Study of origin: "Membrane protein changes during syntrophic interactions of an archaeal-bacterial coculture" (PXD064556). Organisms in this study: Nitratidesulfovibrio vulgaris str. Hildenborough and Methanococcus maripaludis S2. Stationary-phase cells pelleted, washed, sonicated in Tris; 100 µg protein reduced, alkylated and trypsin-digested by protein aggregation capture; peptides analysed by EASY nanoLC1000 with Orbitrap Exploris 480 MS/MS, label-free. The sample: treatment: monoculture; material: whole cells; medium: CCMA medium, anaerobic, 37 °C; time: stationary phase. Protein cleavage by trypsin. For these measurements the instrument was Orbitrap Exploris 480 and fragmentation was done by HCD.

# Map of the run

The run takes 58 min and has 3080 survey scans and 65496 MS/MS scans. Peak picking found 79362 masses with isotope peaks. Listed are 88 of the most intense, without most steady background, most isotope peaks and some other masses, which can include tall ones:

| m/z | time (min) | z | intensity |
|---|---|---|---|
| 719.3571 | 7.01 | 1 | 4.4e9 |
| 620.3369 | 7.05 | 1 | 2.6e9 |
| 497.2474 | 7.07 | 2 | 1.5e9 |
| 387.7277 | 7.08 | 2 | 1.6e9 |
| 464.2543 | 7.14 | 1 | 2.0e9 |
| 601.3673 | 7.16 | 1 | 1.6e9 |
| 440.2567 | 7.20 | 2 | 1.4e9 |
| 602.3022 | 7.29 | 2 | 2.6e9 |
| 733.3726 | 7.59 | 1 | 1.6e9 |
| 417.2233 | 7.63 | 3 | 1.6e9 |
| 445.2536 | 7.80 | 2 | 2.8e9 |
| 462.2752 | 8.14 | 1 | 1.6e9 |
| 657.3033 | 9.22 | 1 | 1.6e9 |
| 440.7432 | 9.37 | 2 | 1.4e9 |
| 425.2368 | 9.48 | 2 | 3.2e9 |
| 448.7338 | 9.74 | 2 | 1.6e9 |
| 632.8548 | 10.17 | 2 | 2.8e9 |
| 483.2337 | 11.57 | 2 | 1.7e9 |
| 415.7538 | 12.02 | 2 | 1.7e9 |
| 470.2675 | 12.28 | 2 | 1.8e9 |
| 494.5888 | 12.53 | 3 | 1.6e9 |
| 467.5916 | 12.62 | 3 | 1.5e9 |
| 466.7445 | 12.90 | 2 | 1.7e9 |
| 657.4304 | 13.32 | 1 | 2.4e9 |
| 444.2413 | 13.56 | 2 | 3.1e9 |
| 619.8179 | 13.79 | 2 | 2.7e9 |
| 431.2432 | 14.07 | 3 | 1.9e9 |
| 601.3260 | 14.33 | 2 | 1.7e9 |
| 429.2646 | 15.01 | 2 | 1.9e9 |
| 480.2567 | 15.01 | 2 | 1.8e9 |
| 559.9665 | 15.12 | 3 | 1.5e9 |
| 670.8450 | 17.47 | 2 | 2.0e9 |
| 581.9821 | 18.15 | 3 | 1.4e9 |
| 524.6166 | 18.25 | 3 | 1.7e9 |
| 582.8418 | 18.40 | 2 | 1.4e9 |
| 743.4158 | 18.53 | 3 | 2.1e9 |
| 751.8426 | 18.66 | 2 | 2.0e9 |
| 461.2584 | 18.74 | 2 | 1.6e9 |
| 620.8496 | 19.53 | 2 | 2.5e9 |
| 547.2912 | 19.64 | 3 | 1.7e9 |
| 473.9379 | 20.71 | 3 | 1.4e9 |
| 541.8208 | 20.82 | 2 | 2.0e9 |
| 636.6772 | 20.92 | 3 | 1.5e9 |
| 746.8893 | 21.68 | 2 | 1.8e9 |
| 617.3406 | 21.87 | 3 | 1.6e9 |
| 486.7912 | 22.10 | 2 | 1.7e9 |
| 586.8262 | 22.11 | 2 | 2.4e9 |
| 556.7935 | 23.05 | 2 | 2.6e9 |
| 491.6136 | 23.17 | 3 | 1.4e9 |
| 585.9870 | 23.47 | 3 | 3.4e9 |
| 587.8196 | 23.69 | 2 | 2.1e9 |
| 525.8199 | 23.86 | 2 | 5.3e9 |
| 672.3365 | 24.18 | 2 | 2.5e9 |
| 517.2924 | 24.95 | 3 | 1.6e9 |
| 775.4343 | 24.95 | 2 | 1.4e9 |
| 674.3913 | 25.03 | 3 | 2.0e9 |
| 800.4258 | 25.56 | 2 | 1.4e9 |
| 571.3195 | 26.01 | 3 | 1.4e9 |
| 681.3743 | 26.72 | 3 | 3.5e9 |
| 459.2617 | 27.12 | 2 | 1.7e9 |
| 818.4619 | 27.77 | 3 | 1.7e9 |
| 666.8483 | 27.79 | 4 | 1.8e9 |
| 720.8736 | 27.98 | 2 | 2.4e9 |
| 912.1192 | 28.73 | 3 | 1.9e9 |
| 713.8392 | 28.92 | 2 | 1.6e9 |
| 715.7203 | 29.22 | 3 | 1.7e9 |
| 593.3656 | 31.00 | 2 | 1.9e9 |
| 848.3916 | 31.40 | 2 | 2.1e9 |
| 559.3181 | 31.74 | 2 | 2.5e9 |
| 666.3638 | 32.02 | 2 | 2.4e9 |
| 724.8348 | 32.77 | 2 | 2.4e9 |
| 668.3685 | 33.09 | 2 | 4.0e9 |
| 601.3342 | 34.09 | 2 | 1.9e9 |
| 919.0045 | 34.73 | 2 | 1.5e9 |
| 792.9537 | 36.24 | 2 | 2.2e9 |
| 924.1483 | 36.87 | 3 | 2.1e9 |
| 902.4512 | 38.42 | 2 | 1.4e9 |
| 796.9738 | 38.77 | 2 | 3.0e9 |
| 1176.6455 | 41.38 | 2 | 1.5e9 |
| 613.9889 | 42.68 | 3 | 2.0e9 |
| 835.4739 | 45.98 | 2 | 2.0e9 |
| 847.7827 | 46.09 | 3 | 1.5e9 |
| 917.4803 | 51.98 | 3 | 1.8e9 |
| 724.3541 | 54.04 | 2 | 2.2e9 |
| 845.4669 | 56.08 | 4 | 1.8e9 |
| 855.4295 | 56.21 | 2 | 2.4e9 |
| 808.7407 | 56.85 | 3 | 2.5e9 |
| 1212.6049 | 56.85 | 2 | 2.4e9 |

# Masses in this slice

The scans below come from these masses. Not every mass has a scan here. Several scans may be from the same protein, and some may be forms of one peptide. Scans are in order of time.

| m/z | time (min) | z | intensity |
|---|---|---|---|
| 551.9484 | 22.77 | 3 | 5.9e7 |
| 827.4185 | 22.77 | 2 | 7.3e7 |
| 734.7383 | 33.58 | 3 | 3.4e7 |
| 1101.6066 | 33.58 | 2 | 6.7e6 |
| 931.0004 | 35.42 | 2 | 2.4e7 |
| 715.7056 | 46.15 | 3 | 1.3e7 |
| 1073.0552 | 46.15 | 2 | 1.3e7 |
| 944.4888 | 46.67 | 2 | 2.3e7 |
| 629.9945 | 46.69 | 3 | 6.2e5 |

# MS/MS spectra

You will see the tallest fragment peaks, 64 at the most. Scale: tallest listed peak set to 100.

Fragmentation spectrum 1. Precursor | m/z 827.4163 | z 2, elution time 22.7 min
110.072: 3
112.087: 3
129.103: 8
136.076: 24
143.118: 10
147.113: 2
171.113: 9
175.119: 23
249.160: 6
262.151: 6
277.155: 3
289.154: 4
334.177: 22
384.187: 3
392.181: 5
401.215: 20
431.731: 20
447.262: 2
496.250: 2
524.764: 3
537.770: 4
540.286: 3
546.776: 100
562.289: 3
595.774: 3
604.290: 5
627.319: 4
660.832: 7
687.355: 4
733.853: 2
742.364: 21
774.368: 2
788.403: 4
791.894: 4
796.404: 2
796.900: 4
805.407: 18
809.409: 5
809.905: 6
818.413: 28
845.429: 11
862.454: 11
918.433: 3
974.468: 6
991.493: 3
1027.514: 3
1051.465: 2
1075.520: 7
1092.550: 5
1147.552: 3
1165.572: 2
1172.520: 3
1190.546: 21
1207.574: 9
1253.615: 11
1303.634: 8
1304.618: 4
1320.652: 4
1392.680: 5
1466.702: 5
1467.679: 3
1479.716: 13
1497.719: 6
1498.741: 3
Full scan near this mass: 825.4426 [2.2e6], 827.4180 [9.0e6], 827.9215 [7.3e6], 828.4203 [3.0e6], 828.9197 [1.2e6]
Assignment: AVYIDTEGTFRPER
Probability: 0.99
From: DNA repair and recombination protein RadA (radA, P0CW59)
Ions assigned:
- R-NH3 immonium, 112.09
- Y immonium, 136.08
- a_2, 143.12
- b_2, 171.11
- y_1, 175.12
- int. YI-CO, 249.16
- int. YI, 277.16
- b_3, 334.18
- y_3-NH3, 384.19
- int. YID, 392.18
- y_3, 401.22
- y_7++, 431.73
- b_4, 447.26
- y_8++, 496.25
- y_9-H2O++, 537.77
- y_4-NH3, 540.29
- y_9++, 546.78
- b_5, 562.29
- y_10-NH3++, 595.77
- y_10++, 604.29
- b_11++, 627.32
- y_11++, 660.83
- y_5-NH3, 687.36
- y_12-NH3++, 733.85
- y_12++, 742.36
- b_7-H2O, 774.37
- y_6-NH3, 788.40
- y_13++, 791.89
- precursor-H2O++, 818.41
- y_7-NH3, 845.43
- y_7, 862.45
- y_8-NH3, 974.47
- y_8, 991.49
- y_9-NH3, 1075.52
- y_9, 1092.55
- y_10-NH3, 1190.55
- y_10, 1207.57
- b_11, 1253.62
- y_11-NH3, 1303.63
- y_11, 1320.65
- y_12-NH3, 1466.70
- b_13, 1479.72

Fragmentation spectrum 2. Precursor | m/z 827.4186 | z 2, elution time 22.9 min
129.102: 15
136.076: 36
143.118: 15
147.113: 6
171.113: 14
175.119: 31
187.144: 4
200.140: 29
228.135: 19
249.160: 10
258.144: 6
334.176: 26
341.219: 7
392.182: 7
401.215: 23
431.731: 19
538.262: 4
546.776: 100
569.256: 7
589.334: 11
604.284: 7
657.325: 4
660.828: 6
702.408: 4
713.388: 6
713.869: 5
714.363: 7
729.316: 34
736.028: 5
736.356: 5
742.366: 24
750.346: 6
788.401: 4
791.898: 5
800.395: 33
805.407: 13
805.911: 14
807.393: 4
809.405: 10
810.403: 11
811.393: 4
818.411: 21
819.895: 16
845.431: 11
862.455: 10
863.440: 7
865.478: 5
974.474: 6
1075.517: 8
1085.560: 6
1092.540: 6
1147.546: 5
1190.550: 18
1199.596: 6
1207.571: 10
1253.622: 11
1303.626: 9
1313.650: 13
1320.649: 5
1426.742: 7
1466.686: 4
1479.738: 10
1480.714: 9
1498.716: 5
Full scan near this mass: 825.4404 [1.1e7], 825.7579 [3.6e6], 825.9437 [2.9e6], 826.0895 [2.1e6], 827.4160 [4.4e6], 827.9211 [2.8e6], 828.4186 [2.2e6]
Same precursor as scan 1 and at about the same time. Recurring here: that scan's y_9, y_9++, y_10, y_10++, y_11, y_11++, y_12++ and y_13++.
Assignment: AVYIDTEGTFRPER
Probability: 0.99
From: DNA repair and recombination protein RadA (radA, P0CW59)
Ions assigned:
- Y immonium, 136.08
- a_2, 143.12
- b_2, 171.11
- y_1, 175.12
- b_3, 334.18
- int. YID, 392.18
- y_3, 401.22
- y_7++, 431.73
- y_9-NH3++, 538.26
- y_9++, 546.78
- y_10++, 604.28
- y_11++, 660.83
- y_12++, 742.37
- y_6-NH3, 788.40
- y_13++, 791.90
- precursor-H2O++, 818.41
- y_7-NH3, 845.43
- y_7, 862.46
- y_8-NH3, 974.47
- y_9-NH3, 1075.52
- y_9, 1092.54
- y_10-NH3, 1190.55
- y_10, 1207.57
- b_11, 1253.62
- y_11-NH3, 1303.63
- y_11, 1320.65
- y_12-NH3, 1466.69

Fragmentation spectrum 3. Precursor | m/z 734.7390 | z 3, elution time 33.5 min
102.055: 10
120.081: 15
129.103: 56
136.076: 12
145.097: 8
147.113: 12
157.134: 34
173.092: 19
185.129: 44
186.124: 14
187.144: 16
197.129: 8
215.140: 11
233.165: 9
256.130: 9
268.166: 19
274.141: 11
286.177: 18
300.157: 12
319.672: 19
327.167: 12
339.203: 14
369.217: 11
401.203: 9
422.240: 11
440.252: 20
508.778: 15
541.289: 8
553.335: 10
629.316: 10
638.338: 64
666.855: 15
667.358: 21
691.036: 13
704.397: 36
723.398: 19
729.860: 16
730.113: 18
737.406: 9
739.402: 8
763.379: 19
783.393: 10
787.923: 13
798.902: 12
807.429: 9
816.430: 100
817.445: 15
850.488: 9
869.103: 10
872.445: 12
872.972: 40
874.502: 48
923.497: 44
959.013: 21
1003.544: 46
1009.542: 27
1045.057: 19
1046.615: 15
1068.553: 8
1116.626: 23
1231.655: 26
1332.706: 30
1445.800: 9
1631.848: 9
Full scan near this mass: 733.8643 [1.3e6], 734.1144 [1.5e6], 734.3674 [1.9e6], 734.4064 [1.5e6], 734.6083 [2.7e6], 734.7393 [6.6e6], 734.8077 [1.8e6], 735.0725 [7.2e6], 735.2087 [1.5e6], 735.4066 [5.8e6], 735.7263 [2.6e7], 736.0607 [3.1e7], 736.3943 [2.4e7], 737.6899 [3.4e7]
Assignment: IATATIGELTDIEGISEKAAAK
Probability: 0.99
From: DNA repair and recombination protein RadA (radA, P0CW59)
Ions assigned:
- E immonium, 102.06
- y_1-H2O, 129.10
- y_3++, 145.10
- y_1, 147.11
- a_2, 157.13
- int. AT, 173.09
- b_2, 185.13
- int. TI-CO, 187.14
- int. TI-H2O, 197.13
- int. TI, 215.14
- int. TAT-H2O, 256.13
- b_3-H2O, 268.17
- int. TAT, 274.14
- b_3, 286.18
- int. IGE, 300.16
- b_4-H2O, 339.20
- int. TIGE, 401.20
- b_5-H2O, 440.25
- b_6-H2O, 553.34
- y_13++, 666.86
- y_13++ M+1, 667.36
- y_7, 704.40
- y_14++, 723.40
- b_8-H2O, 739.40
- y_15++, 787.92
- y_16-H2O++, 807.43
- y_16++, 816.43
- y_17++, 872.97
- y_9, 874.50
- y_18++, 923.50
- y_19++, 959.01
- y_10, 1003.54
- y_20++, 1009.54
- y_21++, 1045.06
- b_11-H2O, 1068.55
- y_11, 1116.63
- y_12, 1231.66
- y_13, 1332.71
- y_14, 1445.80
- y_16, 1631.85

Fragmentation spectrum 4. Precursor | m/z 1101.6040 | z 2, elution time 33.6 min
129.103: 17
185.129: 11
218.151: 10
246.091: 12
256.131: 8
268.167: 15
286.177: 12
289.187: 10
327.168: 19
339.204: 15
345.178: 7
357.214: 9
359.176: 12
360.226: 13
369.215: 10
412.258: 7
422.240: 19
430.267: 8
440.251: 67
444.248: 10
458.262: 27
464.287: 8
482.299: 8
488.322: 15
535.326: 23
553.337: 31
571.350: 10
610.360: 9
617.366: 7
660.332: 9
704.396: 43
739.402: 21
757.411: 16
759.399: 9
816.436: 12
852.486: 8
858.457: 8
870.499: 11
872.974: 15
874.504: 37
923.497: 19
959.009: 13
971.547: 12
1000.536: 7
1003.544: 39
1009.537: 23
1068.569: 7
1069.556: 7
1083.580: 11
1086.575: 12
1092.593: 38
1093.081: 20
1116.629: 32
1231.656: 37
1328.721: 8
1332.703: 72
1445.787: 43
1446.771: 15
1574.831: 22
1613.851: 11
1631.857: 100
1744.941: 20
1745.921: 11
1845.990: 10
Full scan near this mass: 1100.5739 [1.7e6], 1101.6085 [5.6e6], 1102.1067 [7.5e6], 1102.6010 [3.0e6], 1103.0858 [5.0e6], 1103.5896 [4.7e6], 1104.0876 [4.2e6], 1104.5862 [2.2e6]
The same neutral mass as scan 3, in a different charge state and at about the same time. The peaks in common include scan 3's y_13, y_14, y_16, y_16++, y_17++, y_18++, y_19++ and y_20++.
Assignment: IATATIGELTDIEGISEKAAAK
Probability: 0.99
From: DNA repair and recombination protein RadA (radA, P0CW59)
Ions assigned:
- y_1-H2O, 129.10
- b_2, 185.13
- y_2, 218.15
- b_3-H2O, 268.17
- b_3, 286.18
- y_3, 289.19
- int. SEK-H2O, 327.17
- b_4-H2O, 339.20
- int. SEK, 345.18
- b_4, 357.21
- y_4, 360.23
- a_5, 430.27
- b_5-H2O, 440.25
- b_5, 458.26
- y_5, 488.32
- b_6-H2O, 553.34
- b_6, 571.35
- b_7-H2O, 610.36
- y_6, 617.37
- y_7, 704.40
- b_8-H2O, 739.40
- b_8, 757.41
- y_16++, 816.44
- b_9-H2O, 852.49
- b_9, 870.50
- y_17++, 872.97
- y_9, 874.50
- y_18++, 923.50
- y_19++, 959.01
- b_10, 971.55
- y_20-H2O++, 1000.54
- y_10, 1003.54
- y_20++, 1009.54
- b_11-H2O, 1068.57
- b_11, 1086.58
- precursor-H2O++, 1092.59
- precursor-NH3++, 1093.08
- y_11, 1116.63
- y_12, 1231.66
- y_13, 1332.70
- y_14, 1445.79
- y_15, 1574.83
- y_16-H2O, 1613.85
- y_16, 1631.86
- y_17, 1744.94
- y_18, 1845.99

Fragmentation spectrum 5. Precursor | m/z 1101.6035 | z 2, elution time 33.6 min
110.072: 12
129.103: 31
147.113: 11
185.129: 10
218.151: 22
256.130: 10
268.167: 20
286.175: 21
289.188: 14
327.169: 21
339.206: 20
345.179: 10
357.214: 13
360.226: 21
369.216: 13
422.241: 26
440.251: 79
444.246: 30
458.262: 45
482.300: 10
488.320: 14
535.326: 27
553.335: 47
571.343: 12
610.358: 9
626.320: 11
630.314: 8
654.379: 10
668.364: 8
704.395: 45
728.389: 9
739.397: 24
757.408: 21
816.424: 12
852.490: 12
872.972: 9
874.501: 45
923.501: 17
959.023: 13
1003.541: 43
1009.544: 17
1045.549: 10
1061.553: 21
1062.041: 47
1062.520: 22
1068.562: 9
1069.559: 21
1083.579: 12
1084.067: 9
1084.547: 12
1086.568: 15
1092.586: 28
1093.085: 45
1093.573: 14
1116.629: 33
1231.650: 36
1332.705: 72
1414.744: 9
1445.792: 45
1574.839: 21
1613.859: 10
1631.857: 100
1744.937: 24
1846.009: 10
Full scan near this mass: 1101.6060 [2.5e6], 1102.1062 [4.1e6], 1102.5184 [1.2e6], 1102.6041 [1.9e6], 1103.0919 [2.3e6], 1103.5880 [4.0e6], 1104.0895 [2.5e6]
The same precursor as scan 4 and at about the same time. Recurring here: scan 4's y_16, y_16++, y_17, y_17++, y_18, y_18++, y_19++ and y_20++.
Assignment: IATATIGELTDIEGISEKAAAK
Probability: 0.99
From: DNA repair and recombination protein RadA (radA, P0CW59)
Ions assigned:
- y_1-H2O, 129.10
- y_1, 147.11
- b_2, 185.13
- y_2, 218.15
- b_3-H2O, 268.17
- b_3, 286.18
- y_3, 289.19
- int. SEK-H2O, 327.17
- b_4-H2O, 339.21
- int. SEK, 345.18
- b_4, 357.21
- y_4, 360.23
- b_5-H2O, 440.25
- b_5, 458.26
- y_5, 488.32
- b_6-H2O, 553.34
- b_6, 571.34
- b_7-H2O, 610.36
- y_7, 704.40
- b_8-H2O, 739.40
- b_8, 757.41
- y_16++, 816.42
- b_9-H2O, 852.49
- y_17++, 872.97
- y_9, 874.50
- y_18++, 923.50
- y_19++, 959.02
- y_10, 1003.54
- y_20++, 1009.54
- b_11-H2O, 1068.56
- b_11, 1086.57
- precursor-H2O++, 1092.59
- precursor-NH3++, 1093.09
- y_11, 1116.63
- y_12, 1231.65
- y_13, 1332.71
- y_14, 1445.79
- y_15, 1574.84
- y_16-H2O, 1613.86
- y_16, 1631.86
- y_17, 1744.94
- y_18, 1846.01

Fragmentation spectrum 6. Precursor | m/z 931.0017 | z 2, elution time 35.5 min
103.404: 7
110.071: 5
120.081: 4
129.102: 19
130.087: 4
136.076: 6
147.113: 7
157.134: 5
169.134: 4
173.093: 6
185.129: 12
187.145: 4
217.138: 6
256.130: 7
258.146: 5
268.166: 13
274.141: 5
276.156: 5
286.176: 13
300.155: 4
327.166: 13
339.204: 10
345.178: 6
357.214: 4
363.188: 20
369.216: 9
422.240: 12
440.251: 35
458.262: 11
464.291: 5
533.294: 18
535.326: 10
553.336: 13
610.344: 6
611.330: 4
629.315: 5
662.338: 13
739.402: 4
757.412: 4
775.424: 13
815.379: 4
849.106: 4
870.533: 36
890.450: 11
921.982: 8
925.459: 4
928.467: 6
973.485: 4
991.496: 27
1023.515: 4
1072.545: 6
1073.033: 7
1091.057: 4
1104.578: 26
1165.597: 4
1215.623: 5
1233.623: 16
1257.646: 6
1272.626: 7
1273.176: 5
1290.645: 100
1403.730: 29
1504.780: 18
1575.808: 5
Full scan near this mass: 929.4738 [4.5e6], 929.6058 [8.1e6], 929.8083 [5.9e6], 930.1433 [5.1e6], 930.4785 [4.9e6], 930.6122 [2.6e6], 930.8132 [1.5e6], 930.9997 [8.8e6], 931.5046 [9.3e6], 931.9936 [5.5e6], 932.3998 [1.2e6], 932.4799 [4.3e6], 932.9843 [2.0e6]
Relative to scan 5, this peptide measures about 341.20 Da lighter. The peaks in common include that scan's b_2, b_3, b_4, b_5, b_8 and y_1. Shifted by that mass: scan 5's y_7 to 363.19 (y_3 here), y_9 to 533.29 (y_5 here), y_10 to 662.34 (y_6 here), y_11 to 775.42 (y_7 here), y_12 to 890.45 (y_8 here).
Assignment: IATATIGELTDIEGISEK
Probability: 0.99
From: DNA repair and recombination protein RadA (radA, P0CW59)
Ions assigned:
- y_1-H2O, 129.10
- y_1-NH3, 130.09
- y_1, 147.11
- a_2, 157.13
- int. AT, 173.09
- b_2, 185.13
- int. TAT-H2O, 256.13
- y_2-H2O, 258.15
- b_3-H2O, 268.17
- int. TAT, 274.14
- y_2, 276.16
- b_3, 286.18
- int. IGE, 300.16
- b_4-H2O, 339.20
- y_3-H2O, 345.18
- b_4, 357.21
- y_3, 363.19
- b_5-H2O, 440.25
- b_5, 458.26
- y_5, 533.29
- b_6-H2O, 553.34
- y_6, 662.34
- b_8-H2O, 739.40
- b_8, 757.41
- y_7, 775.42
- y_8, 890.45
- y_9-H2O, 973.49
- y_9, 991.50
- y_10, 1104.58
- y_11-H2O, 1215.62
- y_11, 1233.62
- y_12-H2O, 1272.63
- y_12, 1290.65
- y_13, 1403.73
- y_14, 1504.78
- y_15, 1575.81

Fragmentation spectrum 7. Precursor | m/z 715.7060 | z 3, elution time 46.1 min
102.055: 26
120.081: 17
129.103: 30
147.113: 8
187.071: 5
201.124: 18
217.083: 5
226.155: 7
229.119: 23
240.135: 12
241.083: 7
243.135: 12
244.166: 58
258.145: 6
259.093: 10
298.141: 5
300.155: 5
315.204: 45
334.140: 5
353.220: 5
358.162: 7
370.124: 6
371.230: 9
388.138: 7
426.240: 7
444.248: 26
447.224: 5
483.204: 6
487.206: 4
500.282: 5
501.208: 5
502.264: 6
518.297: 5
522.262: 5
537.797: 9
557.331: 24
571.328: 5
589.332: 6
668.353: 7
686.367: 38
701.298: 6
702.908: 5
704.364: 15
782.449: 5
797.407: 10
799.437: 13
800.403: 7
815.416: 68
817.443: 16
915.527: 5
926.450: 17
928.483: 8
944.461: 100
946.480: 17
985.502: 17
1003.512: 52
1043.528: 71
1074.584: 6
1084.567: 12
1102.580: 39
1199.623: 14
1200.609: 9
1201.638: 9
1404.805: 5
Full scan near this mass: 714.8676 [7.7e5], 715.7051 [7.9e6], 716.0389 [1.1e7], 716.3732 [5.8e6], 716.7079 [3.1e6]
Assignment: EKIFADLEGVVEEELEAPK
Probability: 0.99
From: DNA repair and recombination protein RadA (radA, P0CW59)
Ions assigned:
- a_1, 102.06
- F immonium, 120.08
- y_1-H2O, 129.10
- y_1, 147.11
- int. AD, 187.07
- int. DL-CO, 201.12
- y_2-H2O, 226.16
- int. DL, 229.12
- b_2-H2O, 240.14
- int. EE-H2O, 241.08
- int. LE, 243.14
- y_2, 244.17
- b_2, 258.15
- int. EE, 259.09
- int. EAP, 298.14
- int. ADL, 300.16
- y_3, 315.20
- int. FAD, 334.14
- b_3-H2O, 353.22
- int. DLE, 358.16
- int. EEE-H2O, 370.12
- b_3, 371.23
- int. EEE, 388.14
- y_4-H2O, 426.24
- y_4, 444.25
- int. IFAD, 447.22
- int. VEEE, 487.21
- b_4-H2O, 500.28
- b_9++, 502.26
- b_4, 518.30
- y_9++, 522.26
- y_5, 557.33
- b_5-H2O, 571.33
- b_5, 589.33
- y_6, 686.37
- b_6, 704.36
- y_7-H2O, 797.41
- b_7-H2O, 799.44
- y_7, 815.42
- b_7, 817.44
- y_8-H2O, 926.45
- b_8-H2O, 928.48
- y_8, 944.46
- b_8, 946.48
- b_9-H2O, 985.50
- b_9, 1003.51
- y_9, 1043.53
- a_10, 1074.58
- b_10-H2O, 1084.57
- b_10, 1102.58
- y_11, 1199.62
- b_11, 1201.64

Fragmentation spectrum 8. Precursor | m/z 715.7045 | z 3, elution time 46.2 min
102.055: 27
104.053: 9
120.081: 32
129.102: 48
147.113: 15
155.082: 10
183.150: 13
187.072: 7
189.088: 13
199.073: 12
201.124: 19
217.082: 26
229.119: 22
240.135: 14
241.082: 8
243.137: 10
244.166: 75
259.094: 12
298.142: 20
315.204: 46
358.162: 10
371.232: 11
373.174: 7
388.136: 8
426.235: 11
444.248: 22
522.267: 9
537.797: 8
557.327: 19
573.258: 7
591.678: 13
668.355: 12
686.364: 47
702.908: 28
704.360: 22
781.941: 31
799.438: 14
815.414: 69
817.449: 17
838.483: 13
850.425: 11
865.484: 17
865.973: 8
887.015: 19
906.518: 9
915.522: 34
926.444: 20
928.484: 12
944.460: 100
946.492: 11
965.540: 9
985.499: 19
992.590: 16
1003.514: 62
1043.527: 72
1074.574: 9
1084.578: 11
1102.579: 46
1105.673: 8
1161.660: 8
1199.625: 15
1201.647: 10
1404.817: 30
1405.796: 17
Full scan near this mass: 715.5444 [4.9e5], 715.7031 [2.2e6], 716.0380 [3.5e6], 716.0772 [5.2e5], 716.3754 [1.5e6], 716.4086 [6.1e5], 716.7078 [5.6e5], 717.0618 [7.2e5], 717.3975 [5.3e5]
Same precursor as scan 7 and at about the same time. Shared peaks include scan 7's y_3, y_4, y_5, y_7, y_8, y_9, y_9++ and y_11.
Assignment: EKIFADLEGVVEEELEAPK
Probability: 0.99
From: DNA repair and recombination protein RadA (radA, P0CW59)
Ions assigned:
- a_1, 102.06
- F immonium, 120.08
- y_1-H2O, 129.10
- y_1, 147.11
- int. AD, 187.07
- int. DL-CO, 201.12
- int. DL, 229.12
- b_2-H2O, 240.14
- int. EE-H2O, 241.08
- y_2, 244.17
- int. EE, 259.09
- int. EAP, 298.14
- y_3, 315.20
- int. DLE, 358.16
- b_3, 371.23
- int. EEE, 388.14
- y_4-H2O, 426.24
- y_4, 444.25
- y_9++, 522.27
- y_5, 557.33
- b_6, 704.36
- b_7-H2O, 799.44
- y_7, 815.41
- b_7, 817.45
- y_8-H2O, 926.44
- b_8-H2O, 928.48
- y_8, 944.46
- b_8, 946.49
- b_9-H2O, 985.50
- b_9, 1003.51
- y_9, 1043.53
- b_10-H2O, 1084.58
- b_10, 1102.58
- y_11, 1199.63
- b_11, 1201.65
Another precursor seems to contribute: DTVGPIGTPAMIFFVNKLPK/3 at m/z 715.73, with b_2 217.08, b_4 373.17, y_8 992.59, y_9 1105.67, y_12 1404.82

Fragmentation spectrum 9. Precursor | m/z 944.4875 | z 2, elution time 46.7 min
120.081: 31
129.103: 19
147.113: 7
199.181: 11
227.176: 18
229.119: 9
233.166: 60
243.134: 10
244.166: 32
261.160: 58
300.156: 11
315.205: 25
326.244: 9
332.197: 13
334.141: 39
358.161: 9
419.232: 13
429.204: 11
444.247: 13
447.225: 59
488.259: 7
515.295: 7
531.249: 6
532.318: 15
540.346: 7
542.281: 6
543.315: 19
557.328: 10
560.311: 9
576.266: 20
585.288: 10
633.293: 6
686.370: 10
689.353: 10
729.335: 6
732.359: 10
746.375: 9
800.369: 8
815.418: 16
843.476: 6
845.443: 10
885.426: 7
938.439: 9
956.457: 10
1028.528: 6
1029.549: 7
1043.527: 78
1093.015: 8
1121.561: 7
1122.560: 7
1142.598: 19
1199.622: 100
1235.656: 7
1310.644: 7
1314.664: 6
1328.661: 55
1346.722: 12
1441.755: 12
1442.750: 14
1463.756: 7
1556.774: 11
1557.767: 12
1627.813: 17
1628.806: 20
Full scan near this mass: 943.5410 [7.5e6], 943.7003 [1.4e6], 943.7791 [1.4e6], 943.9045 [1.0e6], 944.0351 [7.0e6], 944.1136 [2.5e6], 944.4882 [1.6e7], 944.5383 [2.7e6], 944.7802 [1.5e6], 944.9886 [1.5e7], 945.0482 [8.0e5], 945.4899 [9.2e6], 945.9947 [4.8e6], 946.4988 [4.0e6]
Relative to scan 8, the neutral mass is about 257.13 Da lighter. Shared peaks include that scan's y_1, y_2, y_3, y_4, y_5, y_7, y_9 and y_11. Moved by the same mass: that scan's b_6 to 447.23 (b_4 here), b_7 to 560.31 (b_5 here), b_8 to 689.35 (b_6 here), b_9 to 746.38 (b_7 here), b_10 to 845.44 (b_8 here).
Assignment: IFADLEGVVEEELEAPK
Probability: 0.99
From: DNA repair and recombination protein RadA (radA, P0CW59)
Ions assigned:
- F immonium, 120.08
- y_1-H2O, 129.10
- y_1, 147.11
- int. DL, 229.12
- a_2, 233.17
- int. LE, 243.13
- y_2, 244.17
- b_2, 261.16
- int. ADL, 300.16
- y_3, 315.21
- b_3, 332.20
- int. FAD, 334.14
- int. DLE, 358.16
- a_4, 419.23
- y_4, 444.25
- b_4, 447.23
- a_5, 532.32
- y_5, 557.33
- b_5, 560.31
- y_6, 686.37
- b_6, 689.35
- b_7, 746.38
- y_7, 815.42
- b_8, 845.44
- y_9, 1043.53
- y_10, 1142.60
- y_11, 1199.62
- y_12-H2O, 1310.64
- y_12, 1328.66
- y_13, 1441.76
- y_13 M+1, 1442.75
- y_14, 1556.77
- y_14 M+1, 1557.77
- y_15, 1627.81
- y_15 M+1, 1628.81

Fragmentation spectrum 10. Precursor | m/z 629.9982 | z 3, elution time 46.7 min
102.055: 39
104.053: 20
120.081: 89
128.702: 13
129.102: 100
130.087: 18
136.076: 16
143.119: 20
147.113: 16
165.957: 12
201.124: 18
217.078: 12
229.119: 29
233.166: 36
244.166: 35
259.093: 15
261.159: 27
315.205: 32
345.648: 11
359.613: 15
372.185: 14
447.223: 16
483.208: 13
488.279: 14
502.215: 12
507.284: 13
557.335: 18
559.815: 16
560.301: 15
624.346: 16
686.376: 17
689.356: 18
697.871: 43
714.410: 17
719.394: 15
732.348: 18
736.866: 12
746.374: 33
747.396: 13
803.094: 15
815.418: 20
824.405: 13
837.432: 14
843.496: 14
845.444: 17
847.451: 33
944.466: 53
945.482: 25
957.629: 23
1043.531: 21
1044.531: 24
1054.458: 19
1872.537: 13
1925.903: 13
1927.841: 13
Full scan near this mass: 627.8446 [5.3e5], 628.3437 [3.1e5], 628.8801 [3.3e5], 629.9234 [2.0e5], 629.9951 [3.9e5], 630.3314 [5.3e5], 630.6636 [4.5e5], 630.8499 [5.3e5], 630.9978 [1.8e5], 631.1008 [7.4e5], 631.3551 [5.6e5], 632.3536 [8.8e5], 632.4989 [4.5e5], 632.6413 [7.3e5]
The same neutral mass as scan 9, in a different charge state and at about the same time. Shared peaks include that scan's b_8, y_1, y_2, y_3, y_5, y_6, y_7 and y_9.
Assignment: IFADLEGVVEEELEAPK
Probability: 0.90
From: DNA repair and recombination protein RadA (radA, P0CW59)
Ions assigned:
- E immonium, 102.06
- F immonium, 120.08
- y_1-H2O, 129.10
- y_1-NH3, 130.09
- y_1, 147.11
- a_2, 233.17
- y_2, 244.17
- b_2, 261.16
- y_3, 315.21
- b_4, 447.22
- y_5, 557.34
- b_5, 560.30
- y_6, 686.38
- b_6, 689.36
- b_7, 746.37
- y_7, 815.42
- b_8, 845.44
- y_8, 944.47
- y_9, 1043.53
- y_9 M+1, 1044.53

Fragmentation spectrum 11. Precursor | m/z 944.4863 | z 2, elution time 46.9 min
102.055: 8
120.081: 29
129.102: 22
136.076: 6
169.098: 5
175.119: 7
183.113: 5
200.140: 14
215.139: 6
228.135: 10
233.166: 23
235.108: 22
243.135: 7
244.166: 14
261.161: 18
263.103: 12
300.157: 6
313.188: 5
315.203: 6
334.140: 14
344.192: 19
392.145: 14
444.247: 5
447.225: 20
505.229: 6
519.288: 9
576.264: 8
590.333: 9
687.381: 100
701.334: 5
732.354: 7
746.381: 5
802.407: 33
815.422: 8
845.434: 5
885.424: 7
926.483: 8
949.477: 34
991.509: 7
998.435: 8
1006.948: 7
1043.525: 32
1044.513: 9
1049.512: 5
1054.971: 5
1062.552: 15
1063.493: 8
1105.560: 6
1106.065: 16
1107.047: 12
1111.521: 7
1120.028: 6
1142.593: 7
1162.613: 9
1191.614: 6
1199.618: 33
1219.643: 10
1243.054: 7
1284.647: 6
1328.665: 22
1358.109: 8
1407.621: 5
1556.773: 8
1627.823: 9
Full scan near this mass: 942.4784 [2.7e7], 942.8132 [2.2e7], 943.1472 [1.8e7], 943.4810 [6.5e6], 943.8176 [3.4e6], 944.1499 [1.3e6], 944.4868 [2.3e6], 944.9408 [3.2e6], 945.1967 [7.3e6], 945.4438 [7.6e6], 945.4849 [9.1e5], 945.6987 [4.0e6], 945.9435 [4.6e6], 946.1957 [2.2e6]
The same precursor as scan 9 and at about the same time. Shared peaks include that scan's y_4, y_7, y_9, y_10, y_11, y_12, y_14 and y_15.
Assignment: IFADLEGVVEEELEAPK
Probability: 0.99
From: DNA repair and recombination protein RadA (radA, P0CW59)
Ions assigned:
- E immonium, 102.06
- F immonium, 120.08
- y_1-H2O, 129.10
- a_2, 233.17
- y_2, 244.17
- b_2, 261.16
- int. ADL, 300.16
- y_3, 315.20
- int. FAD, 334.14
- y_4, 444.25
- b_4, 447.23
- b_7, 746.38
- y_7, 815.42
- b_8, 845.43
- y_9, 1043.53
- y_10, 1142.59
- y_11, 1199.62
- y_12, 1328.67
- y_14, 1556.77
- y_15, 1627.82

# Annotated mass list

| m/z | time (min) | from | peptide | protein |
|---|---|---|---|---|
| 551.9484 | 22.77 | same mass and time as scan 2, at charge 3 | AVYIDTEGTFRPER | radA |
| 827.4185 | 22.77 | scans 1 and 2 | AVYIDTEGTFRPER | radA |
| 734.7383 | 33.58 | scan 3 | IATATIGELTDIEGISEKAAAK | radA |
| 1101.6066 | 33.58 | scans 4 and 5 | IATATIGELTDIEGISEKAAAK | radA |
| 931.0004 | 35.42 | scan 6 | IATATIGELTDIEGISEK | radA |
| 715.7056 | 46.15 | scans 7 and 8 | EKIFADLEGVVEEELEAPK | radA |
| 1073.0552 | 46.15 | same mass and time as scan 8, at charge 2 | EKIFADLEGVVEEELEAPK | radA |
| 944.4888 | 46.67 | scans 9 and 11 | IFADLEGVVEEELEAPK | radA |
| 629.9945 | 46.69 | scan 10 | IFADLEGVVEEELEAPK | radA |

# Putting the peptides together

- Scans 1, 2, 3, 4, 5, 6, 7, 8, 9, 10 and 11: 5 peptides of DNA repair and recombination protein RadA (radA, P0CW59). These scans cover residues 30-51 and 126-158 of its 322 residues.